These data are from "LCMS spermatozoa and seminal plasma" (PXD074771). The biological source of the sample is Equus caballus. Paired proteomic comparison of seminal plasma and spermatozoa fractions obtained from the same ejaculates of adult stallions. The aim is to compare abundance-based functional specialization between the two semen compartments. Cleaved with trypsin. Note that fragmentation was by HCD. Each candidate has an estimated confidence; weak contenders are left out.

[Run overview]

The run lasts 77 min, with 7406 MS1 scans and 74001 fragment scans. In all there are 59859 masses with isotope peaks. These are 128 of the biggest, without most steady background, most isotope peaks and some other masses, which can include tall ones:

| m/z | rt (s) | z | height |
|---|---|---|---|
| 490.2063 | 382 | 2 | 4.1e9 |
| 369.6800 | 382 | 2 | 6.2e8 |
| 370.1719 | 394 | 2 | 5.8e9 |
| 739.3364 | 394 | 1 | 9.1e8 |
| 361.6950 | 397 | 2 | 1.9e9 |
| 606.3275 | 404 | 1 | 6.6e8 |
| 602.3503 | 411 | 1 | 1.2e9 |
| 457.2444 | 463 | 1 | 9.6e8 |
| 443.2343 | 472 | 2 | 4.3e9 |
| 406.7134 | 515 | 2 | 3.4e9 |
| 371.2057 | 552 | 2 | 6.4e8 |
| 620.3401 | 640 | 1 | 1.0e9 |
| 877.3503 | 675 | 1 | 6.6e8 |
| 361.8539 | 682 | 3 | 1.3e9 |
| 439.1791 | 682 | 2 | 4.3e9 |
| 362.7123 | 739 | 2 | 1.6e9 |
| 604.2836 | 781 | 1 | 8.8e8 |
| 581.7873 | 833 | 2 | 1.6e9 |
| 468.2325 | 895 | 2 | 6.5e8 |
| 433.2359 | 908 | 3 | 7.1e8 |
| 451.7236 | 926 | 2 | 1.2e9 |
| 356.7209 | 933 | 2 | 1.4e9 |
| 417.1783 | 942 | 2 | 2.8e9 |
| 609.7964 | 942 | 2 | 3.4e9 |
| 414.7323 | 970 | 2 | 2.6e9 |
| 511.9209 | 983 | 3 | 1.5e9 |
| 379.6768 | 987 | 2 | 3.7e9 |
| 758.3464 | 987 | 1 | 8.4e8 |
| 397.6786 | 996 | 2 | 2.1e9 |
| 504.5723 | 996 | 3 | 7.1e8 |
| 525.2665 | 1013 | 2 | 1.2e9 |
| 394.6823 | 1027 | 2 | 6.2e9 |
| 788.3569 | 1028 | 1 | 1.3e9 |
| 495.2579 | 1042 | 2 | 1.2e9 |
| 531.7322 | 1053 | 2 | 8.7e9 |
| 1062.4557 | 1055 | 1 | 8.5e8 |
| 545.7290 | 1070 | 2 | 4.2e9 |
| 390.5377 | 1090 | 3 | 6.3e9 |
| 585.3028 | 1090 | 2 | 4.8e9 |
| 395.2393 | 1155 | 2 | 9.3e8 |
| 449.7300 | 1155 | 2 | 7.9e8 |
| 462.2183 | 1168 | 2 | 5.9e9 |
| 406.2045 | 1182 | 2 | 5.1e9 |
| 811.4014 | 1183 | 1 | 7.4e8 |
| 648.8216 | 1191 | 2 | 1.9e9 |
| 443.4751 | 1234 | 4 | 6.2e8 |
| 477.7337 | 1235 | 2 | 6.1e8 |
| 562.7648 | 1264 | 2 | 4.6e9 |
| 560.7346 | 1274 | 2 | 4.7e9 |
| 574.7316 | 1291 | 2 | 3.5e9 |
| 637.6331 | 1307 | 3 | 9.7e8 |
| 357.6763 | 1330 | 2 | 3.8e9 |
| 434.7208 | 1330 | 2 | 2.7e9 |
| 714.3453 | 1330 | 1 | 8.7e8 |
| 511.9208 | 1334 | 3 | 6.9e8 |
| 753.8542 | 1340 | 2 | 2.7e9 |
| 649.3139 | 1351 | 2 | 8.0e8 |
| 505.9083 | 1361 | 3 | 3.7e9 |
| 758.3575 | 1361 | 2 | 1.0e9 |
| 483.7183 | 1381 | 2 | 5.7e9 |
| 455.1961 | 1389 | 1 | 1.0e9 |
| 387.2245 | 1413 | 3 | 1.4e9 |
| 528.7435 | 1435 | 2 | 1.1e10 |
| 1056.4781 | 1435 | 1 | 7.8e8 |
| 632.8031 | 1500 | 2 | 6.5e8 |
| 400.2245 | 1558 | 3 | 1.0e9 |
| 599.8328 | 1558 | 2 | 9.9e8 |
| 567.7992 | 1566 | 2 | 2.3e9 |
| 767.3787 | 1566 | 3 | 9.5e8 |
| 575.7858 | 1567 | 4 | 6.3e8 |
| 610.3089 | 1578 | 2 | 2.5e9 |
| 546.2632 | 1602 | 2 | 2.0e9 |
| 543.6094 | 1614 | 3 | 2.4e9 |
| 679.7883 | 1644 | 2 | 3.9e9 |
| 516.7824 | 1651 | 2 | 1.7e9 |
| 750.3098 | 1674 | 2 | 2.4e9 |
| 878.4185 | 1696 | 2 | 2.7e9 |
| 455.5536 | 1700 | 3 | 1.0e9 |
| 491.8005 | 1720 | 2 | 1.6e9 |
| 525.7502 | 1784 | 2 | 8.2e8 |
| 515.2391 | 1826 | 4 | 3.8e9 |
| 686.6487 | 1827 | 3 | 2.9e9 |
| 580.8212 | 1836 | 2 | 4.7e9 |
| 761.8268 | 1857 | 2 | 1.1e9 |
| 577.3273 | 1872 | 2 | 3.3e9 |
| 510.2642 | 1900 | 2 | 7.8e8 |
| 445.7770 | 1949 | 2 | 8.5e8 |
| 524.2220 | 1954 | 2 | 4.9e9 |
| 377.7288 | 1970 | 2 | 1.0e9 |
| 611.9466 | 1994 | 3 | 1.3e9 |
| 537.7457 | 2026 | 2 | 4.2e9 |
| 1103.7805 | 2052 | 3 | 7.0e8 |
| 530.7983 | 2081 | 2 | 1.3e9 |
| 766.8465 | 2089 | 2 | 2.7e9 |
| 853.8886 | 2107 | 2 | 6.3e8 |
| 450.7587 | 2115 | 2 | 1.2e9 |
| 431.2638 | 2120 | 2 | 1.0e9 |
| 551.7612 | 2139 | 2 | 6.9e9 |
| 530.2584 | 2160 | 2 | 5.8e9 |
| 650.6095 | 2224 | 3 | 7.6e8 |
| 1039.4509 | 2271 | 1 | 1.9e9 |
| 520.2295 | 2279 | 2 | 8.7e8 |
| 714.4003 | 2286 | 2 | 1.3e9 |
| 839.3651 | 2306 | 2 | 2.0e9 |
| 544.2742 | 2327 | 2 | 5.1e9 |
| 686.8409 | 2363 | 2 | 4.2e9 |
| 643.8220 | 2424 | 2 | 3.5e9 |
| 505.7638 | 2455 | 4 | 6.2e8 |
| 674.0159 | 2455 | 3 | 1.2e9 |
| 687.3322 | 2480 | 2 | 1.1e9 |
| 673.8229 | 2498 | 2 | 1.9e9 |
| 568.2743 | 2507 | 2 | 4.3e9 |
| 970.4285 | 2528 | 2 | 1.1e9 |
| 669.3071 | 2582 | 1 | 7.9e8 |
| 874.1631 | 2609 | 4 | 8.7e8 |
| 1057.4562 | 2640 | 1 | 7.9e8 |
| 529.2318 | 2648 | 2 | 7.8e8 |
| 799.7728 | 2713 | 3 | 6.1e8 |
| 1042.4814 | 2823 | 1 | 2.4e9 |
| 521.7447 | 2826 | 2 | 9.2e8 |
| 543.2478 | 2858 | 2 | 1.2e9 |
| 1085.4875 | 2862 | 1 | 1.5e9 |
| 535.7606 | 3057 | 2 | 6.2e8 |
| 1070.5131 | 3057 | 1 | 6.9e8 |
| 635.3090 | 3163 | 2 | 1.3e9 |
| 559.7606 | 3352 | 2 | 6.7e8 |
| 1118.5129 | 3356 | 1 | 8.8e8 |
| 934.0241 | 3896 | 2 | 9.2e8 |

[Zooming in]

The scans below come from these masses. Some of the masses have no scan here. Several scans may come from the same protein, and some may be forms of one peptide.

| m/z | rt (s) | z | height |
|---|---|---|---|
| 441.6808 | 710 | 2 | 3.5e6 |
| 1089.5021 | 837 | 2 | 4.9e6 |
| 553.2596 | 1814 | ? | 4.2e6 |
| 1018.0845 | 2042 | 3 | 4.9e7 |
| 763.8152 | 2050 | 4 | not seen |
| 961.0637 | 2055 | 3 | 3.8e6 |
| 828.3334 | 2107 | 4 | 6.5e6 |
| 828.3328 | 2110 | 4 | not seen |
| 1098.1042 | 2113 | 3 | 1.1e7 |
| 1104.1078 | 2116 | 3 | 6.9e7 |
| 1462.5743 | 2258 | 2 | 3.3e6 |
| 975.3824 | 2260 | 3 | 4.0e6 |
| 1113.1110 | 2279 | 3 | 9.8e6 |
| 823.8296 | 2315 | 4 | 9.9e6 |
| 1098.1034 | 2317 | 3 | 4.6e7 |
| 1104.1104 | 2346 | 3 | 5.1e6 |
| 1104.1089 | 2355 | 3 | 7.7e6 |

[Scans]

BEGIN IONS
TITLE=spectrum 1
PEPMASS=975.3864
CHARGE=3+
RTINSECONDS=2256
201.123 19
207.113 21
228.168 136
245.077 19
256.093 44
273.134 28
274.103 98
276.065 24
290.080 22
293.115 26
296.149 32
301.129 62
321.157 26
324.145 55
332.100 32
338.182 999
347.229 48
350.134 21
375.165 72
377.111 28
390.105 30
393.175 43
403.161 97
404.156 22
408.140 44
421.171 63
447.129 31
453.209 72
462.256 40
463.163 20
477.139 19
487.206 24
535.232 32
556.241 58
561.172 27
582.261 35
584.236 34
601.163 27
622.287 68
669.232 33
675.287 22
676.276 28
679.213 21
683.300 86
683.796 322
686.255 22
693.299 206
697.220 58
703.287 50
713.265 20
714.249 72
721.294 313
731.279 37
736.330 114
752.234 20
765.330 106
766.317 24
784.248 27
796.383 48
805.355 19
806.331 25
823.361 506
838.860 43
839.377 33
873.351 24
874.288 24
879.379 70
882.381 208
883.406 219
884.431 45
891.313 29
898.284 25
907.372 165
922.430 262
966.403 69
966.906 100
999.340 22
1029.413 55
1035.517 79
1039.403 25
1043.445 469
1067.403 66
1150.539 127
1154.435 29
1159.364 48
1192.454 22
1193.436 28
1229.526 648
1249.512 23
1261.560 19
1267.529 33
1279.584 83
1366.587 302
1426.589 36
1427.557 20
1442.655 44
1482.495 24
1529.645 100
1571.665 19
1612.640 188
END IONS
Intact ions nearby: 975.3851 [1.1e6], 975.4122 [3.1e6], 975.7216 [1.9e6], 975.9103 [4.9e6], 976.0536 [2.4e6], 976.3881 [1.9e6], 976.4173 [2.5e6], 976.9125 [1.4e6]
Marked peaks: {"347.229": "y3", "462.256": "y4", "622.287": "y5", "736.330": "y6", "823.361": "y7", "922.430": "y8", "1035.517": "y9", "1150.539": "y10", "1279.584": "y11", "1442.655": "y12", "966.906": "y16^2+", "332.100": "b3", "447.129": "b4", "561.172": "b5", "731.279": "b7", "891.313": "b8", "1193.436": "b11", "1482.495": "b13", "805.355": "y7-H2O", "806.331": "y7-NH3", "453.209": "y8-NH3^2+", "1261.560": "y11-H2O", "601.163": "b6-NH3", "713.265": "b7-H2O", "714.249": "b7-NH3", "874.288": "b8-NH3", "703.287": "a7", "377.111": "internal SC(+57.02)E", "390.105": "internal NC(+57.02)D", "408.140": "internal YED", "463.163": "internal C(+57.02)TNS", "477.139": "internal SNC(+57.02)D"}
Sequence: GNC(+57.02)DNGLC(+57.02)TNSC(+57.02)EYEDLVSNC(+57.02)DSLK, firm
Source protein: Cysteine-rich secretory protein 3 (CRISP3, O19010)

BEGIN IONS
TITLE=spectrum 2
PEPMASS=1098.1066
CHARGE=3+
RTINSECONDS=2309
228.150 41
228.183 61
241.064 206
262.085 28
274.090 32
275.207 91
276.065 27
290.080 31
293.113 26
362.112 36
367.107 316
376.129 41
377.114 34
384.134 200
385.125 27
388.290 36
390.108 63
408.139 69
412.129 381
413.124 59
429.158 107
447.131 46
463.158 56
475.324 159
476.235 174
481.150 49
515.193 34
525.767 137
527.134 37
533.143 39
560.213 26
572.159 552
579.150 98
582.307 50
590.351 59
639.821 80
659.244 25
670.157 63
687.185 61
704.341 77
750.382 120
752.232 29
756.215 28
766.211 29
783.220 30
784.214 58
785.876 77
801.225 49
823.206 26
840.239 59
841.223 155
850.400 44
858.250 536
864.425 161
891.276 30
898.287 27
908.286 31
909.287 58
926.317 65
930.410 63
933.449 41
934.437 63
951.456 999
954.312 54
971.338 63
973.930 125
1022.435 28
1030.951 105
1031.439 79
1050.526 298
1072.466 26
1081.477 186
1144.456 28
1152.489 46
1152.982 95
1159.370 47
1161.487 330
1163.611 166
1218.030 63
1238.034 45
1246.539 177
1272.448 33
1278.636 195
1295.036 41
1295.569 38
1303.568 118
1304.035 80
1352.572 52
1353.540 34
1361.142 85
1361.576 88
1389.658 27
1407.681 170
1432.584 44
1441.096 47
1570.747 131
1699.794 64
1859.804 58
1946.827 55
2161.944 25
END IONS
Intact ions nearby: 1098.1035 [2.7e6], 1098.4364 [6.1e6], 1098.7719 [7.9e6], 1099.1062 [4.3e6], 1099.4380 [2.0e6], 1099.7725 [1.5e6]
Marked peaks: {"275.207": "y2", "388.290": "y3", "475.324": "y4", "590.351": "y5", "750.382": "y6", "864.425": "y7", "951.456": "y8", "476.235": "y8^2+", "1050.526": "y9", "525.767": "y9^2+", "1163.611": "y10", "582.307": "y10^2+", "1278.636": "y11", "639.821": "y11^2+", "1407.681": "y12", "704.341": "y12^2+", "1570.747": "y13", "785.876": "y13^2+", "1699.794": "y14", "850.400": "y14^2+", "1859.804": "y15", "930.410": "y15^2+", "973.930": "y16^2+", "1030.951": "y17^2+", "2161.944": "y18", "1081.477": "y18^2+", "1161.487": "y19^2+", "1218.030": "y20^2+", "1246.539": "y21^2+", "1303.568": "y22^2+", "1441.096": "y24^2+", "241.064": "b2", "412.129": "b4", "572.159": "b5", "687.185": "b6", "801.225": "b7", "858.250": "b8", "971.338": "b9", "933.449": "y8-H2O", "934.437": "y8-NH3", "1389.658": "y12-H2O", "1022.435": "y17-NH3^2+", "1072.466": "y18-H2O^2+", "1152.489": "y19-H2O^2+", "1152.982": "y19-NH3^2+", "1238.034": "y21-NH3^2+", "1352.572": "y23-NH3^2+", "1432.584": "y24-NH3^2+", "670.157": "b6-NH3", "783.220": "b7-H2O", "840.239": "b8-H2O", "841.223": "b8-NH3", "954.312": "b9-NH3", "384.134": "a4", "262.085": "internal C(+57.02)T", "276.065": "internal C(+57.02)D", "290.080": "internal C(+57.02)E", "293.113": "internal EY", "362.112": "internal NSC(+57.02)", "376.129": "internal C(+57.02)TN", "377.114": "internal SC(+57.02)E", "390.108": "internal NC(+57.02)D", "408.139": "internal YED", "429.158": "internal PGNC(+57.02)", "447.131": "internal GNC(+57.02)D", "463.158": "internal C(+57.02)TNS"}
Sequence: C(+39.99)PGNC(+57.02)DNGLC(+57.02)TNSC(+57.02)EYEDLVSNC(+57.02)DSLKK, fair
Source protein: Cysteine-rich secretory protein 3 (CRISP3, O19010), if the peptide is right

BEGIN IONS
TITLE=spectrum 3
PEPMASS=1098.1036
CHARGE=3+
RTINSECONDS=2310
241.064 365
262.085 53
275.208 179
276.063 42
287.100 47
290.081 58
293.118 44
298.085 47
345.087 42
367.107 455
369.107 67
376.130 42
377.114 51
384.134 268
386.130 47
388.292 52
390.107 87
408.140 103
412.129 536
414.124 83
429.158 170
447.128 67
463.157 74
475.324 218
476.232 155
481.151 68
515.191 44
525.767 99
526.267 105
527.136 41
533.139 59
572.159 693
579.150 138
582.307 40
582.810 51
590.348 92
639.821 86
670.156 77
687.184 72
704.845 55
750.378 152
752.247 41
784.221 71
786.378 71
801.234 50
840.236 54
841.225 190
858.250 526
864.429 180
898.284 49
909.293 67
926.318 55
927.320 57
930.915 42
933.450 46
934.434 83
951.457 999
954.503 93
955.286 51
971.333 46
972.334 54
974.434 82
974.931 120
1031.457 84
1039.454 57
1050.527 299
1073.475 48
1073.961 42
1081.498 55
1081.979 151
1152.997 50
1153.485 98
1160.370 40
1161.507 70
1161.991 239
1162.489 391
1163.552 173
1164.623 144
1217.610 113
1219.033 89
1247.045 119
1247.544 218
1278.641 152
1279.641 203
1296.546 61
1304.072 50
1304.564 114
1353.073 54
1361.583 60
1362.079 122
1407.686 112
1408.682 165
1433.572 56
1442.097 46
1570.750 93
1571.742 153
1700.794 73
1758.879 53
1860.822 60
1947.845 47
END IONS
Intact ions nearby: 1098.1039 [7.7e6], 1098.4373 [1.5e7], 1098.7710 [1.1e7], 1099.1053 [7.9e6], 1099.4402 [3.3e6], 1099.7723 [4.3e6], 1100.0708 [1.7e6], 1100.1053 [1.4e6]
Marked peaks: {"275.208": "y2", "388.292": "y3", "475.324": "y4", "590.348": "y5", "750.378": "y6", "864.429": "y7", "951.457": "y8", "476.232": "y8^2+", "1050.527": "y9", "525.767": "y9^2+", "582.307": "y10^2+", "1278.641": "y11", "639.821": "y11^2+", "1407.686": "y12", "1570.750": "y13", "241.064": "b2", "298.085": "b3", "412.129": "b4", "572.159": "b5", "687.184": "b6", "801.234": "b7", "858.250": "b8", "971.333": "b9", "933.450": "y8-H2O", "934.434": "y8-NH3", "670.156": "b6-NH3", "840.236": "b8-H2O", "841.225": "b8-NH3", "384.134": "a4", "262.085": "internal C(+57.02)T", "276.063": "internal C(+57.02)D", "287.100": "internal DNG", "290.081": "internal C(+57.02)E", "376.130": "internal C(+57.02)TN", "377.114": "internal SC(+57.02)E", "390.107": "internal NC(+57.02)D", "408.140": "internal YED", "429.158": "internal PGNC(+57.02)", "447.128": "internal GNC(+57.02)D", "526.267": "y9^2+ M+1", "582.810": "y10^2+ M+1", "972.334": "b9 M+1", "1279.641": "y11 M+1", "1408.682": "y12 M+1", "1571.742": "y13 M+1"}
Sequence: C(+39.99)PGNC(+57.02)DNGLC(+57.02)TNSC(+57.02)EYEDLVSNC(+57.02)DSLKK, fair
Source protein: Cysteine-rich secretory protein 3 (CRISP3, O19010), if the peptide is right

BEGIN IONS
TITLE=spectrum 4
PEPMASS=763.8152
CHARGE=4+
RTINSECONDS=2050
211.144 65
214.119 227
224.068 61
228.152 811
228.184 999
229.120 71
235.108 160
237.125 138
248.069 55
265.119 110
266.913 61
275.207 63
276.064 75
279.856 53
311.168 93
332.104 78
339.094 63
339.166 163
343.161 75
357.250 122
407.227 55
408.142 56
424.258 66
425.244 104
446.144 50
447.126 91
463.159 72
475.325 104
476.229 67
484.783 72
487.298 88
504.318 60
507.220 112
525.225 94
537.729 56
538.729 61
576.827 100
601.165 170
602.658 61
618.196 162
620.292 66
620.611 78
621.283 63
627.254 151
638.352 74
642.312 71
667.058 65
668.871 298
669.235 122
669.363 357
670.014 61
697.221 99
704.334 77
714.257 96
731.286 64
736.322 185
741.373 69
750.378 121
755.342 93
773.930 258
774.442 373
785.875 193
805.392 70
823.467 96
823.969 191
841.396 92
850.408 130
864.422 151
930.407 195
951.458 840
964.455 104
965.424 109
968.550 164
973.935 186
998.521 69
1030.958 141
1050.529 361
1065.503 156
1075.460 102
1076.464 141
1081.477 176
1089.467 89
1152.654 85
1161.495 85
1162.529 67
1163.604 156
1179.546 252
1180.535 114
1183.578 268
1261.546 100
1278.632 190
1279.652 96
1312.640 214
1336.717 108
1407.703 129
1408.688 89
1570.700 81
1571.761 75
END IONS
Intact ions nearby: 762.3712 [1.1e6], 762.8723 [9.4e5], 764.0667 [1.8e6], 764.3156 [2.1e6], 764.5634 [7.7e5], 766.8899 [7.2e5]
Relative to scan 1, this peptide measures about 128.09 Da heavier. Shared peaks include scan 1's b3, b4 and b7. Moved by the same mass: that scan's y3 to 475.325 (y4 here), y5 to 750.378 (y6 here), y6 to 864.422 (y7 here), y7 to 951.458 (y8 here), y8 to 1050.529 (y9 here).
Marked peaks: {"275.207": "y2", "475.325": "y4", "750.378": "y6", "864.422": "y7", "951.458": "y8", "476.229": "y8^2+", "1050.529": "y9", "1163.604": "y10", "1278.632": "y11", "1407.703": "y12", "704.334": "y12^2+", "785.875": "y13^2+", "850.408": "y14^2+", "930.407": "y15^2+", "620.611": "y15^3+", "973.935": "y16^2+", "1030.958": "y17^2+", "1081.477": "y18^2+", "1161.495": "y19^2+", "332.104": "b3", "447.126": "b4", "618.196": "b6", "731.286": "b7", "841.396": "y14-H2O^2+", "965.424": "y16-NH3^2+", "601.165": "b6-NH3", "714.257": "b7-NH3", "408.142": "internal YED", "463.159": "internal C(+57.02)TNS"}
Sequence: GNC(+57.02)DNGLC(+57.02)TNSC(+57.02)EYEDLVSNC(+57.02)DSLKK, firm
Source protein: Cysteine-rich secretory protein 3 (CRISP3, O19010)

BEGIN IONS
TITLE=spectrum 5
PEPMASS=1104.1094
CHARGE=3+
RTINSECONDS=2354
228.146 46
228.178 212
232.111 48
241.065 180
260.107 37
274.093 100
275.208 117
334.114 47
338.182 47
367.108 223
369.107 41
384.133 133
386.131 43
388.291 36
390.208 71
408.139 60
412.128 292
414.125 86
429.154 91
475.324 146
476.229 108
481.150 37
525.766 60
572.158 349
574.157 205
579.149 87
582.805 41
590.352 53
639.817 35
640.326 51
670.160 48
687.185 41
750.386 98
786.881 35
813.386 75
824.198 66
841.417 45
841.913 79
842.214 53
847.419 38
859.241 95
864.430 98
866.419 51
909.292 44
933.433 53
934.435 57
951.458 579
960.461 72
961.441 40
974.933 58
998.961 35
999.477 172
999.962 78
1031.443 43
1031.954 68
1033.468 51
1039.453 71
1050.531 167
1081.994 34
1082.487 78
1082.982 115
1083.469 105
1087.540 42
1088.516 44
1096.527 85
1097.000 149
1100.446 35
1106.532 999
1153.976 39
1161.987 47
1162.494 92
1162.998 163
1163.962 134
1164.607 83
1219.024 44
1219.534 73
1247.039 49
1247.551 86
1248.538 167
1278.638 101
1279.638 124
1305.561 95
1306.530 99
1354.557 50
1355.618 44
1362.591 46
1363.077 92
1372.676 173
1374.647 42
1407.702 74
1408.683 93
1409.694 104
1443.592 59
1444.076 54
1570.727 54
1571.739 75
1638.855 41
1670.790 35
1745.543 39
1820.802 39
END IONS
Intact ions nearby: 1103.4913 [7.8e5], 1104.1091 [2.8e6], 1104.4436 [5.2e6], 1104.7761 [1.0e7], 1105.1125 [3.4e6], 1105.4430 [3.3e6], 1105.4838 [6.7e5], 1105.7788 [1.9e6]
Relative to scan 4, this peptide measures about 258.07 Da heavier. The peaks in common include scan 4's y4, y6, y7, y8, y8^2+, y9, y11 and y12.
Marked peaks: {"275.208": "y2", "388.291": "y3", "475.324": "y4", "590.352": "y5", "750.386": "y6", "864.430": "y7", "951.458": "y8", "476.229": "y8^2+", "1050.531": "y9", "525.766": "y9^2+", "1278.638": "y11", "639.817": "y11^2+", "1407.702": "y12", "1570.727": "y13", "1031.443": "y17^2+", "1161.987": "y19^2+", "1247.039": "y21^2+", "429.154": "b4", "933.433": "y8-H2O", "934.435": "y8-NH3", "412.128": "b4-NH3", "572.158": "b5-NH3", "687.185": "b6-NH3", "408.139": "internal YED", "1031.954": "y17^2+ M+1", "1162.494": "y19^2+ M+1", "1162.998": "y19^2+ M+2", "1247.551": "y21^2+ M+1", "1279.638": "y11 M+1", "1571.739": "y13 M+1"}
Sequence: C(+57.02)PGNC(+57.02)DNGLC(+57.02)TN(+0.98)SC(+57.02)EYEDLVSNC(+57.02)DSLKK, fair
Source protein: Cysteine-rich secretory protein 3 (CRISP3, O19010), if the peptide is right

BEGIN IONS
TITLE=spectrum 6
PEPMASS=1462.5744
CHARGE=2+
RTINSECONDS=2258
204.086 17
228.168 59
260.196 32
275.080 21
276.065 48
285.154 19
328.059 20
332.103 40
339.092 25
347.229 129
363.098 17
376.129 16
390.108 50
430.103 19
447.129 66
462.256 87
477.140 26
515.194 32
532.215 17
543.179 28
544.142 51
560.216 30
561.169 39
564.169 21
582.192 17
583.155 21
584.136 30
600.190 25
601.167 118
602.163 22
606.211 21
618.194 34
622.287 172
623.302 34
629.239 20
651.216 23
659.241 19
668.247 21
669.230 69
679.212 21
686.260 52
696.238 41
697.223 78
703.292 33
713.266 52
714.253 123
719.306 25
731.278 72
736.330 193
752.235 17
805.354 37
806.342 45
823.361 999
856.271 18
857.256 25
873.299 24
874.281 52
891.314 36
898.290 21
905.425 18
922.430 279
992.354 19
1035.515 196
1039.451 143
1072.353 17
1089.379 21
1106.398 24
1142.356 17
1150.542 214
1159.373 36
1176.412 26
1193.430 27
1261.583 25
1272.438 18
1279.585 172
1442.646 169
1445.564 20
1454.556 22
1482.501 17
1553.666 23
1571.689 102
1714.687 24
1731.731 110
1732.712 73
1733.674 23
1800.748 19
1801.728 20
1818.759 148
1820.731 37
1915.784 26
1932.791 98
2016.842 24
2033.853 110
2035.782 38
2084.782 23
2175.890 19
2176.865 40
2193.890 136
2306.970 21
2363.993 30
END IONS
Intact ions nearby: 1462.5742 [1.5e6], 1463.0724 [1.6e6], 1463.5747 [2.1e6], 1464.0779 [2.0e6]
Same neutral mass as scan 1, in a different charge state and at about the same time. The peaks in common include scan 1's y5, y6, y7, y8, y9, y10, y11 and y12.
Marked peaks: {"260.196": "y2", "347.229": "y3", "462.256": "y4", "622.287": "y5", "736.330": "y6", "823.361": "y7", "922.430": "y8", "1035.515": "y9", "1150.542": "y10", "1279.585": "y11", "1442.646": "y12", "1571.689": "y13", "1731.731": "y14", "1818.759": "y15", "1932.791": "y16", "2033.853": "y17", "2193.890": "y18", "2306.970": "y19", "2363.993": "y20", "332.103": "b3", "447.129": "b4", "561.169": "b5", "618.194": "b6", "731.278": "b7", "891.314": "b8", "992.354": "b9", "1106.398": "b10", "1193.430": "b11", "1482.501": "b13", "719.306": "y6-NH3", "805.354": "y7-H2O", "806.342": "y7-NH3", "1261.583": "y11-H2O", "1553.666": "y13-H2O", "1714.687": "y14-NH3", "1800.748": "y15-H2O", "1801.728": "y15-NH3", "1915.784": "y16-NH3", "2176.865": "y18-NH3", "430.103": "b4-NH3", "544.142": "b5-NH3", "601.167": "b6-NH3", "713.266": "b7-H2O", "714.253": "b7-NH3", "873.299": "b8-H2O", "874.281": "b8-NH3", "1089.379": "b10-NH3", "1176.412": "b11-NH3", "275.080": "internal NC(+57.02)", "276.065": "internal C(+57.02)D", "285.154": "internal NGL", "363.098": "internal C(+57.02)DS", "376.129": "internal C(+57.02)TN", "390.108": "internal NC(+57.02)D", "477.140": "internal SNC(+57.02)D"}
Sequence: GNC(+57.02)DNGLC(+57.02)TNSC(+57.02)EYEDLVSNC(+57.02)DSLK, firm
Source protein: Cysteine-rich secretory protein 3 (CRISP3, O19010)

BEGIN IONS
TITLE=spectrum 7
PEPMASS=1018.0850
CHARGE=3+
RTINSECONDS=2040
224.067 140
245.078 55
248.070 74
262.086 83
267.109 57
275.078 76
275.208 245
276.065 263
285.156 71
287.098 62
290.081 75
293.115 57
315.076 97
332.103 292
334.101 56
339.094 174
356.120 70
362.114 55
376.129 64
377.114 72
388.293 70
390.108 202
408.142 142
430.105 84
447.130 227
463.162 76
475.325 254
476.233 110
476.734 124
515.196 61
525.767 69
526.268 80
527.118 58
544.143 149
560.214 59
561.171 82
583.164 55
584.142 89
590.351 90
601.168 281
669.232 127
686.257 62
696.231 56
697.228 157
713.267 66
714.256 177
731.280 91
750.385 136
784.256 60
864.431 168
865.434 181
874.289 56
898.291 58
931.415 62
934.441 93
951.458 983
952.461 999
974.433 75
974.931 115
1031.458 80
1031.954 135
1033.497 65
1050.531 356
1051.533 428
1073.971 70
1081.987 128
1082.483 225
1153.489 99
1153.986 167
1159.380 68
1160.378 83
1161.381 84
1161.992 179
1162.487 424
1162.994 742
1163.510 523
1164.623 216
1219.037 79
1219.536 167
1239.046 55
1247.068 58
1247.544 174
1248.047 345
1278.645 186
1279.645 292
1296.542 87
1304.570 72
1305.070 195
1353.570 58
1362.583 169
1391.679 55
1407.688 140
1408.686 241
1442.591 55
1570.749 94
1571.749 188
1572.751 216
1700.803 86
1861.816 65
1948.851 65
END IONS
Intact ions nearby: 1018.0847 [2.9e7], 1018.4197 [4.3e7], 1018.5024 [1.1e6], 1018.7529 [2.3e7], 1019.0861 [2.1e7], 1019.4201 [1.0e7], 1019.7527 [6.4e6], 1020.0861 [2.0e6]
Same neutral mass as scan 4, in a different charge state and at about the same time. The peaks in common include that scan's y4, y6, y7, y8, y8^2+, y9, y11 and y12.
Marked peaks: {"275.208": "y2", "388.293": "y3", "475.325": "y4", "590.351": "y5", "750.385": "y6", "864.431": "y7", "951.458": "y8", "476.233": "y8^2+", "1050.531": "y9", "525.767": "y9^2+", "1278.645": "y11", "1407.688": "y12", "1570.749": "y13", "332.103": "b3", "447.130": "b4", "561.171": "b5", "731.280": "b7", "934.441": "y8-NH3", "1033.497": "y9-NH3", "315.076": "b3-NH3", "430.105": "b4-NH3", "544.143": "b5-NH3", "601.168": "b6-NH3", "713.267": "b7-H2O", "714.256": "b7-NH3", "874.289": "b8-NH3", "285.156": "internal NGL", "287.098": "internal DNG", "362.114": "internal NSC(+57.02)", "376.129": "internal C(+57.02)TN", "377.114": "internal SC(+57.02)E", "390.108": "internal NC(+57.02)D", "408.142": "internal YED", "463.162": "internal C(+57.02)TNS", "476.734": "y8^2+ M+1", "526.268": "y9^2+ M+1", "865.434": "y7 M+1", "952.461": "y8 M+1", "1051.533": "y9 M+1", "1279.645": "y11 M+1"}
Sequence: GNC(+57.02)DNGLC(+57.02)TNSC(+57.02)EYEDLVSNC(+57.02)DSLKK, firm
Source protein: Cysteine-rich secretory protein 3 (CRISP3, O19010)

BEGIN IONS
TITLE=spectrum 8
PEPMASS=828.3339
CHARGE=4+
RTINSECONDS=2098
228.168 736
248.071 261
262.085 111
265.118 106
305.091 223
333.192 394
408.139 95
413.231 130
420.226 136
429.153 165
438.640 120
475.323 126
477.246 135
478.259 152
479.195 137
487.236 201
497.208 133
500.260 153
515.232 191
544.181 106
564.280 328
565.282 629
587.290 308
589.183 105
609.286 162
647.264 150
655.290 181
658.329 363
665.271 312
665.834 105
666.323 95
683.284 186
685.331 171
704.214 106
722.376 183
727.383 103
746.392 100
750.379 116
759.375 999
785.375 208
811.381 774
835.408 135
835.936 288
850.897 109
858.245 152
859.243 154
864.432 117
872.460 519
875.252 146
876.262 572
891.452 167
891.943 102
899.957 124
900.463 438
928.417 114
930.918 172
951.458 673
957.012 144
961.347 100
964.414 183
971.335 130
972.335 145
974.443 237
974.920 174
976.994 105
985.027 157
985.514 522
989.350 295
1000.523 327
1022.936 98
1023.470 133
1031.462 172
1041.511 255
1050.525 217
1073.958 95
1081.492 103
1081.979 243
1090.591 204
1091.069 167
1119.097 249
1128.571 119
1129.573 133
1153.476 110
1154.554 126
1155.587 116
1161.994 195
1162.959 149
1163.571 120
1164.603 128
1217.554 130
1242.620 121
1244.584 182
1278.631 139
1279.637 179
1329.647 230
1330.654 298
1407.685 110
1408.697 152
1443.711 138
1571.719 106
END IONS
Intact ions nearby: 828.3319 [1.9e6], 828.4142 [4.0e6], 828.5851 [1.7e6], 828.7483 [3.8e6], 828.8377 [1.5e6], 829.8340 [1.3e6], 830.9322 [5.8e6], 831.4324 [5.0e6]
Against scan 7, this peptide measures about 258.07 Da heavier. The peaks in common include scan 7's y4, y6, y7, y8, y9, y11 and y12. Moved by the same mass: that scan's b7 to 989.350 (b9 here).
Marked peaks: {"475.323": "y4", "750.379": "y6", "864.432": "y7", "951.458": "y8", "1050.525": "y9", "1278.631": "y11", "1407.685": "y12", "1081.492": "y18^2+", "429.153": "b4", "589.183": "b5", "704.214": "b6", "876.262": "b8", "989.350": "b9", "858.245": "b8-H2O", "859.243": "b8-NH3", "971.335": "b9-H2O", "972.335": "b9-NH3", "961.347": "a9", "1279.637": "y11 M+1", "1408.697": "y12 M+1"}
Sequence: C(+57.02)PGNC(+57.02)DN(+0.98)GLC(+57.02)TNSC(+57.02)EYEDLVSNC(+57.02)DSLKK, good
Source protein: Cysteine-rich secretory protein 3 (CRISP3, O19010)

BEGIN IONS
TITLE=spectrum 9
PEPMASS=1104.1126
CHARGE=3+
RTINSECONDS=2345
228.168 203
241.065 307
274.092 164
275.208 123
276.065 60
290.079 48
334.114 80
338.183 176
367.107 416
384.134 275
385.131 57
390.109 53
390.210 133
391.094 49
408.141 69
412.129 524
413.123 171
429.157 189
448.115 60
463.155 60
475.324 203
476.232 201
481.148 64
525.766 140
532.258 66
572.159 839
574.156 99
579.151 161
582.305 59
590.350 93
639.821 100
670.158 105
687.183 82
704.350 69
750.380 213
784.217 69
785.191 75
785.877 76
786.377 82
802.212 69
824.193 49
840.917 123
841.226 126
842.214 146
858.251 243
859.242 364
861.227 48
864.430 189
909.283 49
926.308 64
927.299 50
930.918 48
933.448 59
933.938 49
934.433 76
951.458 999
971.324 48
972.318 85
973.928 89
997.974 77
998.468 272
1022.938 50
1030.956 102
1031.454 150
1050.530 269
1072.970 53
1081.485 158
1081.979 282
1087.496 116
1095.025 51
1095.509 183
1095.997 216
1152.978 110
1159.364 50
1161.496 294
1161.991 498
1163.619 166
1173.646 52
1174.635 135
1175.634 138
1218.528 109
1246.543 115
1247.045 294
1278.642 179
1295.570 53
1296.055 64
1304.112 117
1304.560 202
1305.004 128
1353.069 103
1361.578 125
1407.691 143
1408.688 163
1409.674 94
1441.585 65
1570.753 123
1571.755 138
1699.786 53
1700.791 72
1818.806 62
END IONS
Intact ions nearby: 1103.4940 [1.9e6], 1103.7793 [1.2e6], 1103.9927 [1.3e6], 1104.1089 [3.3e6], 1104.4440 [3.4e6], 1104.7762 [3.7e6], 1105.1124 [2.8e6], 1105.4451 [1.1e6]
Same neutral mass as scan 8, at another charge, but 4 min later. Shared peaks include that scan's y4, y6, y7, y8, y9, y11, y12 and y18^2+.
Marked peaks: {"275.208": "y2", "475.324": "y4", "590.350": "y5", "750.380": "y6", "864.430": "y7", "951.458": "y8", "476.232": "y8^2+", "1050.530": "y9", "525.766": "y9^2+", "1163.619": "y10", "582.305": "y10^2+", "1278.642": "y11", "639.821": "y11^2+", "1407.691": "y12", "704.350": "y12^2+", "1570.753": "y13", "785.877": "y13^2+", "1699.786": "y14", "973.928": "y16^2+", "1030.956": "y17^2+", "1081.485": "y18^2+", "1161.496": "y19^2+", "1246.543": "y21^2+", "1361.578": "y23^2+", "1441.585": "y24^2+", "429.157": "b4", "933.448": "y8-H2O", "934.433": "y8-NH3", "1072.970": "y18-NH3^2+", "1152.978": "y19-NH3^2+", "1353.069": "y23-NH3^2+", "412.129": "b4-NH3", "572.159": "b5-NH3", "687.183": "b6-NH3", "802.212": "b7-NH3", "858.251": "b8-H2O", "859.242": "b8-NH3", "971.324": "b9-H2O", "972.318": "b9-NH3", "276.065": "internal C(+57.02)D", "290.079": "internal C(+57.02)E", "390.109": "internal NC(+57.02)D", "391.094": "internal C(+57.02)DN(+0.98)", "408.141": "internal YED", "448.115": "internal C(+57.02)DN(+0.98)G", "786.377": "y13^2+ M+1", "1031.454": "y17^2+ M+1", "1081.979": "y18^2+ M+1", "1161.991": "y19^2+ M+1", "1247.045": "y21^2+ M+1", "1408.688": "y12 M+1", "1571.755": "y13 M+1", "1700.791": "y14 M+1"}
Sequence: C(+57.02)PGNC(+57.02)DN(+0.98)GLC(+57.02)TNSC(+57.02)EYEDLVSNC(+57.02)DSLKK, good
Source protein: Cysteine-rich secretory protein 3 (CRISP3, O19010)

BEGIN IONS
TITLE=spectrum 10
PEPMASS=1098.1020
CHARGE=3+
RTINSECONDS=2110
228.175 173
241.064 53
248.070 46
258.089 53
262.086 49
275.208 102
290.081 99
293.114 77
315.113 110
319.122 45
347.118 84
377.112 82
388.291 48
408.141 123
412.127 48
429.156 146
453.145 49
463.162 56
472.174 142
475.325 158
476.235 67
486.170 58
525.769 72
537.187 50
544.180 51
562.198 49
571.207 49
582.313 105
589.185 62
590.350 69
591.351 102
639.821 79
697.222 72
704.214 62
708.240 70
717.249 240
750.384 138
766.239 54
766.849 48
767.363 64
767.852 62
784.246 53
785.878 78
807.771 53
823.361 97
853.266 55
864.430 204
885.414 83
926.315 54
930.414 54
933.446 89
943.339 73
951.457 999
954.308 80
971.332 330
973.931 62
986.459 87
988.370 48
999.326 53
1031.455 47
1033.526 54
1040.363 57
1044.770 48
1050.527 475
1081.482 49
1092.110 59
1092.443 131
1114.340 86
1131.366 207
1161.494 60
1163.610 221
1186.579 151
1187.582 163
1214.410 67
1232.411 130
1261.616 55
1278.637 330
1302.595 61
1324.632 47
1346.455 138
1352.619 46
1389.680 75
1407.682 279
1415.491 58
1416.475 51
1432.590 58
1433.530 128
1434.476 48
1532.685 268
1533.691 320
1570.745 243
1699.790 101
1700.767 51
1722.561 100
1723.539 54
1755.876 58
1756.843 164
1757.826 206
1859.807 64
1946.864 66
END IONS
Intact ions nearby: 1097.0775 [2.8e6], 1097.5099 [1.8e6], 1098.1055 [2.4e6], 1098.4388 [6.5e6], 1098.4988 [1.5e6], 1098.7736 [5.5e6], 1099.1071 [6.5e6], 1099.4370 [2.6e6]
Against scan 8, the neutral mass is about 18.02 Da lighter. The peaks in common include that scan's y4, y6, y7, y8, y9, y11, y12 and y18^2+. Shifted by that mass: scan 8's b9 to 971.332.
Marked peaks: {"275.208": "y2", "388.291": "y3", "475.325": "y4", "590.350": "y5", "750.384": "y6", "864.430": "y7", "951.457": "y8", "476.235": "y8^2+", "1050.527": "y9", "525.769": "y9^2+", "1163.610": "y10", "582.313": "y10^2+", "1278.637": "y11", "639.821": "y11^2+", "1407.682": "y12", "1570.745": "y13", "785.878": "y13^2+", "1699.790": "y14", "1859.807": "y15", "930.414": "y15^2+", "1946.864": "y16", "973.931": "y16^2+", "1081.482": "y18^2+", "1161.494": "y19^2+", "1432.590": "y24^2+", "258.089": "b2", "315.113": "b3", "429.156": "b4", "589.185": "b5", "704.214": "b6", "971.332": "b9", "1131.366": "b10", "1232.411": "b11", "1346.455": "b12", "1722.561": "b15", "933.446": "y8-H2O", "1261.616": "y11-NH3", "1389.680": "y12-H2O", "412.127": "b4-NH3", "954.308": "b9-NH3", "1114.340": "b10-NH3", "1214.410": "b11-H2O", "1415.491": "b13-H2O", "1416.475": "b13-NH3", "943.339": "a9", "1092.110": "precursor-H2O^3+", "1092.443": "precursor-NH3^3+", "248.070": "internal SC(+57.02)", "262.086": "internal C(+57.02)T", "290.081": "internal C(+57.02)E", "293.114": "internal EY", "377.112": "internal SC(+57.02)E", "408.141": "internal YED", "453.145": "internal C(+57.02)EY", "463.162": "internal C(+57.02)TNS", "537.187": "internal EYED", "544.180": "internal PGNC(+57.02)D"}
Sequence: C(+57.02)PGNC(+57.02)DN(-17.03)GLC(+57.02)TNSC(+57.02)EYEDLVSNC(+57.02)DSLKK, fair
Source protein: Cysteine-rich secretory protein 3 (CRISP3, O19010), if the peptide is right

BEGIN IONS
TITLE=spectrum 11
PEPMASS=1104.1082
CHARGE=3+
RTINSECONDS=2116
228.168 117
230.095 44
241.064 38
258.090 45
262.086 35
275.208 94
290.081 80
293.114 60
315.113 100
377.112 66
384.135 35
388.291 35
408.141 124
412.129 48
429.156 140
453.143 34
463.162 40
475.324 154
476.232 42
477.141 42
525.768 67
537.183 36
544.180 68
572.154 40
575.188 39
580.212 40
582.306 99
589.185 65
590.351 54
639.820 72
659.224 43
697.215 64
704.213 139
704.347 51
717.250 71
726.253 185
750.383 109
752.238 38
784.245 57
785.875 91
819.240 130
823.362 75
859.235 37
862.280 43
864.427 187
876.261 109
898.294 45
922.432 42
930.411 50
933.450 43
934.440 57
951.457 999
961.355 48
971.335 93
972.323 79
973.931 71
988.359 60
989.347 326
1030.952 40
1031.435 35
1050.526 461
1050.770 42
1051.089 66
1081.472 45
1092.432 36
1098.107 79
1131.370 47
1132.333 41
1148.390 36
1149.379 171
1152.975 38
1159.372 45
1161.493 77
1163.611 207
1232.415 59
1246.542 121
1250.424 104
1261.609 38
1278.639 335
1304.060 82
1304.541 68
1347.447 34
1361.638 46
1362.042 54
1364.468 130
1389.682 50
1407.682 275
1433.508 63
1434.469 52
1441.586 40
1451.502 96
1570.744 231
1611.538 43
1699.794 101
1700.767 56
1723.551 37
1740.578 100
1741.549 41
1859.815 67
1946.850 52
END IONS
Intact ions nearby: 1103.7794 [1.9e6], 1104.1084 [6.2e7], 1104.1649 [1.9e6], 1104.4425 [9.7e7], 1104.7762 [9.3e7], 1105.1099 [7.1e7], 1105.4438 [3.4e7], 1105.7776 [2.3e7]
Same neutral mass as scan 8, at another charge and at about the same time. Shared peaks include scan 8's y4, y6, y7, y8, y9, y11, y12 and y18^2+.
Marked peaks: {"275.208": "y2", "388.291": "y3", "475.324": "y4", "590.351": "y5", "750.383": "y6", "864.427": "y7", "951.457": "y8", "476.232": "y8^2+", "1050.526": "y9", "525.768": "y9^2+", "1163.611": "y10", "582.306": "y10^2+", "1278.639": "y11", "639.820": "y11^2+", "1407.682": "y12", "704.347": "y12^2+", "1570.744": "y13", "785.875": "y13^2+", "1699.794": "y14", "1859.815": "y15", "930.411": "y15^2+", "1946.850": "y16", "973.931": "y16^2+", "1030.952": "y17^2+", "1081.472": "y18^2+", "1161.493": "y19^2+", "1246.542": "y21^2+", "1304.060": "y22^2+", "1441.586": "y24^2+", "1050.770": "y27^3+", "258.090": "b2", "315.113": "b3", "429.156": "b4", "589.185": "b5", "704.213": "b6", "819.240": "b7", "876.261": "b8", "989.347": "b9", "1149.379": "b10", "1250.424": "b11", "1364.468": "b12", "1451.502": "b13", "1611.538": "b14", "1740.578": "b15", "933.450": "y8-H2O", "934.440": "y8-NH3", "1261.609": "y11-NH3", "1389.682": "y12-H2O", "1152.975": "y19-NH3^2+", "412.129": "b4-NH3", "572.154": "b5-NH3", "859.235": "b8-NH3", "971.335": "b9-H2O", "972.323": "b9-NH3", "1131.370": "b10-H2O", "1232.415": "b11-H2O", "1347.447": "b12-NH3", "1434.469": "b13-NH3", "1723.551": "b15-NH3", "230.095": "a2", "961.355": "a9", "1098.107": "precursor-H2O^3+", "262.086": "internal C(+57.02)T", "290.081": "internal C(+57.02)E", "293.114": "internal EY", "377.112": "internal SC(+57.02)E", "408.141": "internal YED", "453.143": "internal C(+57.02)EY", "463.162": "internal C(+57.02)TNS", "477.141": "internal SNC(+57.02)D", "537.183": "internal EYED", "544.180": "internal PGNC(+57.02)D"}
Sequence: C(+57.02)PGNC(+57.02)DN(+0.98)GLC(+57.02)TNSC(+57.02)EYEDLVSNC(+57.02)DSLKK, fair; else PC(+57.02)GNC(+57.02)DN(+0.98)GLC(+57.02)TNSC(+57.02)EYEDLVSNC(+57.02)DSLKK, speculative
Source protein: Cysteine-rich secretory protein 3 (CRISP3, O19010), if the peptide is right

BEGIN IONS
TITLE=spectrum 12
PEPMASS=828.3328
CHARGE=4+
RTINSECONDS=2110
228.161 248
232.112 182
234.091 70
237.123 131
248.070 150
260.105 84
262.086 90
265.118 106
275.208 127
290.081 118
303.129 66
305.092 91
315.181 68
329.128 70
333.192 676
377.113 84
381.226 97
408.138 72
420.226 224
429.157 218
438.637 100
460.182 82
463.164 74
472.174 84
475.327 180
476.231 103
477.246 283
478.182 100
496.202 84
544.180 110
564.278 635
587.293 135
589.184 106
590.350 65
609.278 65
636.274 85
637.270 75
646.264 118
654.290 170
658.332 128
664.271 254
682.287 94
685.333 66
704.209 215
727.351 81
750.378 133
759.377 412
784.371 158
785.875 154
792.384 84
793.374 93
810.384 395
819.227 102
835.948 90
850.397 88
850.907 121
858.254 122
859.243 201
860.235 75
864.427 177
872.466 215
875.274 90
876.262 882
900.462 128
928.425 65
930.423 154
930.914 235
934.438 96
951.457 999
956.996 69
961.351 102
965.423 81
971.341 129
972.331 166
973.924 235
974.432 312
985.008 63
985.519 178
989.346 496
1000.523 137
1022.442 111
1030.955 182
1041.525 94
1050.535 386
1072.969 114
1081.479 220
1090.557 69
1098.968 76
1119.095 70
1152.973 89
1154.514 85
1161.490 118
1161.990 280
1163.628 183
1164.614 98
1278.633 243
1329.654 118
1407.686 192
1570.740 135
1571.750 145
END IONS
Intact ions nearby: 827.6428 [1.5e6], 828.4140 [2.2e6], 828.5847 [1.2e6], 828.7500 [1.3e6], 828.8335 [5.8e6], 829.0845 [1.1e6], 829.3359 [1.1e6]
Same precursor as scan 8 and at about the same time. Recurring here: scan 8's y4, y6, y7, y8, y9, y11, y12 and y18^2+.
Marked peaks: {"275.208": "y2", "475.327": "y4", "590.350": "y5", "750.378": "y6", "864.427": "y7", "951.457": "y8", "476.231": "y8^2+", "1050.535": "y9", "1163.628": "y10", "1278.633": "y11", "1407.686": "y12", "1570.740": "y13", "785.875": "y13^2+", "850.397": "y14^2+", "930.423": "y15^2+", "973.924": "y16^2+", "1030.955": "y17^2+", "1081.479": "y18^2+", "1161.490": "y19^2+", "429.157": "b4", "589.184": "b5", "704.209": "b6", "819.227": "b7", "876.262": "b8", "989.346": "b9", "934.438": "y8-NH3", "965.423": "y16-NH3^2+", "1022.442": "y17-NH3^2+", "1072.969": "y18-NH3^2+", "1152.973": "y19-NH3^2+", "858.254": "b8-H2O", "859.243": "b8-NH3", "971.341": "b9-H2O", "972.331": "b9-NH3", "961.351": "a9", "234.091": "internal C(+57.02)T-CO", "248.070": "internal SC(+57.02)", "262.086": "internal C(+57.02)T", "290.081": "internal C(+57.02)E", "303.129": "internal TNS", "377.113": "internal SC(+57.02)E", "408.138": "internal YED", "463.164": "internal C(+57.02)TNS", "544.180": "internal PGNC(+57.02)D", "974.432": "y16^2+ M+1", "1161.990": "y19^2+ M+1", "1571.750": "y13 M+1"}
Sequence: C(+57.02)PGNC(+57.02)DN(+0.98)GLC(+57.02)TNSC(+57.02)EYEDLVSNC(+57.02)DSLKK, good
Source protein: Cysteine-rich secretory protein 3 (CRISP3, O19010)

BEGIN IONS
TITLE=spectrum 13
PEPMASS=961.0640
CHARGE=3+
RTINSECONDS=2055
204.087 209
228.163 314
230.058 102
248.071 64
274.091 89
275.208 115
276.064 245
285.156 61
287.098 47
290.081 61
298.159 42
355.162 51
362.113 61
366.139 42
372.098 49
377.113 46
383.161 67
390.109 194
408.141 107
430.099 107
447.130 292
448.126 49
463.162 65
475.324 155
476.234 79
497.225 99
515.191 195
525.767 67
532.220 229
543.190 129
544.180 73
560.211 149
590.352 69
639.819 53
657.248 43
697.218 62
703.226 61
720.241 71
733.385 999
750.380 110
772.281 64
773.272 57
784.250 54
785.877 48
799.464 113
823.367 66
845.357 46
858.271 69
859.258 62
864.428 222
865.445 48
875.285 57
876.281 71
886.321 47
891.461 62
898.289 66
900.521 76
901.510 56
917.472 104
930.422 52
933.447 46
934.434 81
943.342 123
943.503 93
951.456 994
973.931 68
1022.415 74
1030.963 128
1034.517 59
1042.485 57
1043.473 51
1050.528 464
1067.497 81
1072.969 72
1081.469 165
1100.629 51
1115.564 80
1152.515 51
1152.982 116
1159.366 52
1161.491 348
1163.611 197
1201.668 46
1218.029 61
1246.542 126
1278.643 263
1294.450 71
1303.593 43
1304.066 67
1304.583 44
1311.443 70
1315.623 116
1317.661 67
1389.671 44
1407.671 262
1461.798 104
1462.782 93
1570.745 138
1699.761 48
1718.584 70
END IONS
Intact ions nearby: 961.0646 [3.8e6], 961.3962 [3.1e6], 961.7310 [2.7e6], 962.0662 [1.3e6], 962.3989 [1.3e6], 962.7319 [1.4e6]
Compared with scan 4, the neutral mass is about 171.06 Da lighter. The peaks in common include scan 4's y10, y11, y13^2+, y15^2+, y16^2+, y17^2+, y18^2+ and y19^2+. Shifted by that mass: scan 4's b4 to 276.064 (b2 here), b6 to 447.130 (b4 here), b7 to 560.211 (b5 here).
Marked peaks: {"275.208": "y2", "475.324": "y4", "590.352": "y5", "750.380": "y6", "864.428": "y7", "951.456": "y8", "476.234": "y8^2+", "1050.528": "y9", "525.767": "y9^2+", "1163.611": "y10", "1278.643": "y11", "639.819": "y11^2+", "1407.671": "y12", "1570.745": "y13", "785.877": "y13^2+", "930.422": "y15^2+", "973.931": "y16^2+", "1030.963": "y17^2+", "1081.469": "y18^2+", "1161.491": "y19^2+", "1218.029": "y20^2+", "1246.542": "y21^2+", "276.064": "b2", "390.109": "b3", "447.130": "b4", "560.211": "b5", "720.241": "b6", "1311.443": "b11", "1718.584": "b14", "933.447": "y8-H2O", "934.434": "y8-NH3", "1389.671": "y12-H2O", "1072.969": "y18-NH3^2+", "1152.982": "y19-NH3^2+", "372.098": "b3-H2O", "430.099": "b4-NH3", "543.190": "b5-NH3", "703.226": "b6-NH3", "248.071": "a2", "362.113": "a3", "532.220": "a5", "285.156": "internal NGL", "287.098": "internal DNG", "290.081": "internal C(+57.02)E", "377.113": "internal SC(+57.02)E", "408.141": "internal YED", "463.162": "internal C(+57.02)TNS"}
Sequence: C(+57.02)DNGLC(+57.02)TNSC(+57.02)EYEDLVSNC(+57.02)DSLKK, firm
Source protein: Cysteine-rich secretory protein 3 (CRISP3, O19010)

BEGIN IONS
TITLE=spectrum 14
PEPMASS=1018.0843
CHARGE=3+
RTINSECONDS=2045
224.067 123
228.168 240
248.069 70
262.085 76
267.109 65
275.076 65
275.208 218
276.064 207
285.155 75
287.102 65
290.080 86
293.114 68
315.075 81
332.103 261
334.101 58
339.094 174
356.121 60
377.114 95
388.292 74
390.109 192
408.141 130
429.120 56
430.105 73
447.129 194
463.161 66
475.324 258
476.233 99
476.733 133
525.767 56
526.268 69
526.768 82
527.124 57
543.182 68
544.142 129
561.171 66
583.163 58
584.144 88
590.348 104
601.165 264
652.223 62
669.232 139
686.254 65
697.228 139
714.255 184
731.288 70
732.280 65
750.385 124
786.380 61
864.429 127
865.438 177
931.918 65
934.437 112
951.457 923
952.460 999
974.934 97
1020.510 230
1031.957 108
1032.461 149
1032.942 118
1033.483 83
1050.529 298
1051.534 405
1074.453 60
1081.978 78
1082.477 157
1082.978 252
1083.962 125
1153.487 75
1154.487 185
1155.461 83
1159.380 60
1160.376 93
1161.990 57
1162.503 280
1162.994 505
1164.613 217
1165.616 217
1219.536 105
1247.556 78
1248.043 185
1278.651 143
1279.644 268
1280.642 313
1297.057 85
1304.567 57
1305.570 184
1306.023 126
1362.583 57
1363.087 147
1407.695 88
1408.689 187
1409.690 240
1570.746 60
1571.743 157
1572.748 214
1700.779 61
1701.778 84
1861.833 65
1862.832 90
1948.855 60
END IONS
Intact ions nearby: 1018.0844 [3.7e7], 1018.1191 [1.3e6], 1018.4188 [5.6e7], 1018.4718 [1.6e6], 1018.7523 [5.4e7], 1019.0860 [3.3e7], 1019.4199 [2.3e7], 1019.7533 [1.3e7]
Same neutral mass as scan 4, in a different charge state and at about the same time. Shared peaks include scan 4's y4, y6, y7, y8, y8^2+, y9, y11 and y12.
Marked peaks: {"275.208": "y2", "388.292": "y3", "475.324": "y4", "590.348": "y5", "750.385": "y6", "864.429": "y7", "951.457": "y8", "476.233": "y8^2+", "1050.529": "y9", "525.767": "y9^2+", "1278.651": "y11", "1407.695": "y12", "1570.746": "y13", "332.103": "b3", "447.129": "b4", "561.171": "b5", "731.288": "b7", "934.437": "y8-NH3", "315.075": "b3-NH3", "429.120": "b4-H2O", "430.105": "b4-NH3", "544.142": "b5-NH3", "601.165": "b6-NH3", "714.255": "b7-NH3", "285.155": "internal NGL", "377.114": "internal SC(+57.02)E", "390.109": "internal NC(+57.02)D", "408.141": "internal YED", "463.161": "internal C(+57.02)TNS", "526.268": "y9^2+ M+1", "526.768": "y9^2+ M+2", "952.460": "y8 M+1"}
Sequence: GNC(+57.02)DNGLC(+57.02)TNSC(+57.02)EYEDLVSNC(+57.02)DSLKK, firm
Source protein: Cysteine-rich secretory protein 3 (CRISP3, O19010)

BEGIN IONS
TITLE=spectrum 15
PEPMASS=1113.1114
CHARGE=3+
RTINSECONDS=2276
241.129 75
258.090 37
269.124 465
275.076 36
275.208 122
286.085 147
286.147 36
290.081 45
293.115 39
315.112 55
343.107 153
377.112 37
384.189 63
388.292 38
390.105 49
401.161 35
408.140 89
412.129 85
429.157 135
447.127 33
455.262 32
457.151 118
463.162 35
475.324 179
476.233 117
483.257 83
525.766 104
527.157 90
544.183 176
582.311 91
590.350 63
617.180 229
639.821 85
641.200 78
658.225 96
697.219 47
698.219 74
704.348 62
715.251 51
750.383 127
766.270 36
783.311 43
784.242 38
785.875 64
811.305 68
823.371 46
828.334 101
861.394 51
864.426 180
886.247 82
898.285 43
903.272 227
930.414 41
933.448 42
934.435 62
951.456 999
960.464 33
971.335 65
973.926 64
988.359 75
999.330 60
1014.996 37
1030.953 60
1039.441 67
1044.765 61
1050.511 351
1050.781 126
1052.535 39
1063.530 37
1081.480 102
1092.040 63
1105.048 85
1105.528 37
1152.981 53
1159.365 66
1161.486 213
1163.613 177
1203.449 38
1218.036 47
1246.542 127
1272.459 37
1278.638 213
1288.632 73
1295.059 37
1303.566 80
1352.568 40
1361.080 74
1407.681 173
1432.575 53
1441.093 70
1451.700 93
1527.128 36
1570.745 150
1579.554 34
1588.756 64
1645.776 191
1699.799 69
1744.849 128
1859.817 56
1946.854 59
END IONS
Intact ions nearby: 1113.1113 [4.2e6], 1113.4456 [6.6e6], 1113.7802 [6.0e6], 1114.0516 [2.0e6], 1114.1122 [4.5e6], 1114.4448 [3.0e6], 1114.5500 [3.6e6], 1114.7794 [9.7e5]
Relative to scan 9, this peptide measures about 27.00 Da heavier. The peaks in common include that scan's y13, y13^2+, y14, y16^2+, y17^2+, y18^2+, y19^2+ and y21^2+.
Marked peaks: {"275.208": "y2", "388.292": "y3", "475.324": "y4", "590.350": "y5", "750.383": "y6", "864.426": "y7", "951.456": "y8", "476.233": "y8^2+", "525.766": "y9^2+", "1163.613": "y10", "582.311": "y10^2+", "1278.638": "y11", "639.821": "y11^2+", "1407.681": "y12", "704.348": "y12^2+", "1570.745": "y13", "785.875": "y13^2+", "1699.799": "y14", "1859.817": "y15", "930.414": "y15^2+", "1946.854": "y16", "973.926": "y16^2+", "1030.953": "y17^2+", "1081.480": "y18^2+", "1161.486": "y19^2+", "1218.036": "y20^2+", "1246.542": "y21^2+", "1303.566": "y22^2+", "1361.080": "y23^2+", "1441.093": "y24^2+", "286.085": "b2", "343.107": "b3", "457.151": "b4", "617.180": "b5", "903.272": "b8", "933.448": "y8-H2O", "934.435": "y8-NH3", "1152.981": "y19-NH3^2+", "1295.059": "y22-NH3^2+", "1352.568": "y23-NH3^2+", "1432.575": "y24-NH3^2+", "886.247": "b8-NH3", "999.330": "b9-NH3", "1159.365": "b10-NH3", "258.090": "a2", "315.112": "a3", "429.157": "a4", "269.124": "internal PGN", "290.081": "internal C(+57.02)E", "293.115": "internal EY", "377.112": "internal SC(+57.02)E", "390.105": "internal NC(+57.02)D", "408.140": "internal YED", "447.127": "internal GNC(+57.02)D", "463.162": "internal C(+57.02)TNS", "544.183": "internal PGNC(+57.02)D", "658.225": "internal PGNC(+57.02)DN"}
Sequence: (+27.99)-C(+57.02)PGNC(+57.02)DNGLC(+57.02)TNSC(+57.02)EYEDLVSNC(+57.02)DSLKK, good
Source protein: Cysteine-rich secretory protein 3 (CRISP3, O19010)

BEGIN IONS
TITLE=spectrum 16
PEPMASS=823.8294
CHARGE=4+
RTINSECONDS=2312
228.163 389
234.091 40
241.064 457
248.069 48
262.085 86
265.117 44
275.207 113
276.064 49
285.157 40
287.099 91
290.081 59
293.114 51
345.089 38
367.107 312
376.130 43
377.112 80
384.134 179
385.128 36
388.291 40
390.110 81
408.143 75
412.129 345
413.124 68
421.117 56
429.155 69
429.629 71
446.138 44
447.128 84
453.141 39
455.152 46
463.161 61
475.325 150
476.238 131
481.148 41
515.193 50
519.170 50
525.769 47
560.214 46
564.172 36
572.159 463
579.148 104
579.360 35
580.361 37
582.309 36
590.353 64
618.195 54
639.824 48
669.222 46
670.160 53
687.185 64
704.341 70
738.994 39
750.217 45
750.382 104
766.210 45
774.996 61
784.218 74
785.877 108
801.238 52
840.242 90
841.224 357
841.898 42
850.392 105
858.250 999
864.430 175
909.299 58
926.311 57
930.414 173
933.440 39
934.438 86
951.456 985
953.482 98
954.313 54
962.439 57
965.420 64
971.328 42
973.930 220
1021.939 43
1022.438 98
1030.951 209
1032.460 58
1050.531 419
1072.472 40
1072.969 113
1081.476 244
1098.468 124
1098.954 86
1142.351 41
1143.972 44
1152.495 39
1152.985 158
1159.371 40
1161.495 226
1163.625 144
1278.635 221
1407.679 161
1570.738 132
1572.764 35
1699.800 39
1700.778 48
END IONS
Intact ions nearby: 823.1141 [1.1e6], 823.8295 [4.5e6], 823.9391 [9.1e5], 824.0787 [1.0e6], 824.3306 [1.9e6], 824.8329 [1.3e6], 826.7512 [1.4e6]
Against scan 12, the neutral mass is about 18.01 Da lighter. Shared peaks include scan 12's y13, y13^2+, y14^2+, y15^2+, y16^2+, y17^2+, y18^2+ and y19^2+. Shifted by that mass: scan 12's b8 to 858.250, b9 to 971.328.
Marked peaks: {"275.207": "y2", "388.291": "y3", "475.325": "y4", "590.353": "y5", "750.382": "y6", "864.430": "y7", "951.456": "y8", "476.238": "y8^2+", "1050.531": "y9", "525.769": "y9^2+", "1163.625": "y10", "582.309": "y10^2+", "1278.635": "y11", "639.824": "y11^2+", "1407.679": "y12", "704.341": "y12^2+", "1570.738": "y13", "785.877": "y13^2+", "1699.800": "y14", "850.392": "y14^2+", "930.414": "y15^2+", "973.930": "y16^2+", "1030.951": "y17^2+", "1081.476": "y18^2+", "1161.495": "y19^2+", "241.064": "b2", "412.129": "b4", "572.159": "b5", "687.185": "b6", "801.238": "b7", "858.250": "b8", "971.328": "b9", "933.440": "y8-H2O", "934.438": "y8-NH3", "841.898": "y14-NH3^2+", "965.420": "y16-NH3^2+", "1021.939": "y17-H2O^2+", "1022.438": "y17-NH3^2+", "1072.472": "y18-H2O^2+", "1072.969": "y18-NH3^2+", "1152.495": "y19-H2O^2+", "1152.985": "y19-NH3^2+", "670.160": "b6-NH3", "840.242": "b8-H2O", "841.224": "b8-NH3", "954.313": "b9-NH3", "384.134": "a4", "234.091": "internal C(+57.02)T-CO", "248.069": "internal SC(+57.02)", "262.085": "internal C(+57.02)T", "265.117": "internal EY-CO", "276.064": "internal C(+57.02)D", "285.157": "internal NGL", "287.099": "internal DNG", "290.081": "internal C(+57.02)E", "293.114": "internal EY", "376.130": "internal C(+57.02)TN", "377.112": "internal SC(+57.02)E", "390.110": "internal NC(+57.02)D", "408.143": "internal YED", "429.155": "internal PGNC(+57.02)", "447.128": "internal GNC(+57.02)D", "453.141": "internal C(+57.02)EY", "463.161": "internal C(+57.02)TNS"}
Sequence: C(+39.99)PGNC(+57.02)DNGLC(+57.02)TNSC(+57.02)EYEDLVSNC(+57.02)DSLKK, fair
Source protein: Cysteine-rich secretory protein 3 (CRISP3, O19010), if the peptide is right

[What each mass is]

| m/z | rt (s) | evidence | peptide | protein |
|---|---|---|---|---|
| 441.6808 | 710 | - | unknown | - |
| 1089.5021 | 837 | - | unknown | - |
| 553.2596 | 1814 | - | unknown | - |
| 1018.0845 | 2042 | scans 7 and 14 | GNC(+57.02)DNGLC(+57.02)TNSC(+57.02)EYEDLVSNC(+57.02)DSLKK | CRISP3 |
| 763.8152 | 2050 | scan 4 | GNC(+57.02)DNGLC(+57.02)TNSC(+57.02)EYEDLVSNC(+57.02)DSLKK | CRISP3 |
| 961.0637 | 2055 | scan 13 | C(+57.02)DNGLC(+57.02)TNSC(+57.02)EYEDLVSNC(+57.02)DSLKK | CRISP3 |
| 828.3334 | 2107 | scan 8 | C(+57.02)PGNC(+57.02)DN(+0.98)GLC(+57.02)TNSC(+57.02)EYEDLVSNC(+57.02)DSLKK | CRISP3 |
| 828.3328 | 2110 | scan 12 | C(+57.02)PGNC(+57.02)DN(+0.98)GLC(+57.02)TNSC(+57.02)EYEDLVSNC(+57.02)DSLKK | CRISP3 |
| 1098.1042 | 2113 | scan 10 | C(+57.02)PGNC(+57.02)DN(-17.03)GLC(+57.02)TNSC(+57.02)EYEDLVSNC(+57.02)DSLKK (uncertain) | CRISP3, if the peptide is right |
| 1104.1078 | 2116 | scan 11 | C(+57.02)PGNC(+57.02)DN(+0.98)GLC(+57.02)TNSC(+57.02)EYEDLVSNC(+57.02)DSLKK (uncertain) | CRISP3, if the peptide is right |
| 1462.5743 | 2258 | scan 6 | GNC(+57.02)DNGLC(+57.02)TNSC(+57.02)EYEDLVSNC(+57.02)DSLK | CRISP3 |
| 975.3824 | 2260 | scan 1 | GNC(+57.02)DNGLC(+57.02)TNSC(+57.02)EYEDLVSNC(+57.02)DSLK | CRISP3 |
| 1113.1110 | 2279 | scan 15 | (+27.99)-C(+57.02)PGNC(+57.02)DNGLC(+57.02)TNSC(+57.02)EYEDLVSNC(+57.02)DSLKK | CRISP3 |
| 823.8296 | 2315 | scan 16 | C(+39.99)PGNC(+57.02)DNGLC(+57.02)TNSC(+57.02)EYEDLVSNC(+57.02)DSLKK (uncertain) | CRISP3, if the peptide is right |
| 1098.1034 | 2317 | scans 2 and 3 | C(+39.99)PGNC(+57.02)DNGLC(+57.02)TNSC(+57.02)EYEDLVSNC(+57.02)DSLKK (uncertain) | CRISP3, if the peptide is right |
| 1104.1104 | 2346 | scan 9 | C(+57.02)PGNC(+57.02)DN(+0.98)GLC(+57.02)TNSC(+57.02)EYEDLVSNC(+57.02)DSLKK | CRISP3 |
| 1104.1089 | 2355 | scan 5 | C(+57.02)PGNC(+57.02)DNGLC(+57.02)TN(+0.98)SC(+57.02)EYEDLVSNC(+57.02)DSLKK (uncertain) | CRISP3, if the peptide is right |

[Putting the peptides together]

- Scans 1, 4, 6, 7, 8, 9, 12, 13, 14 and 15: 4 peptides of Cysteine-rich secretory protein 3 (CRISP3, O19010). These scans cover residues 194-221 of its 245 residues. Scans 2, 3, 5, 10, 11 and 16 may belong here too.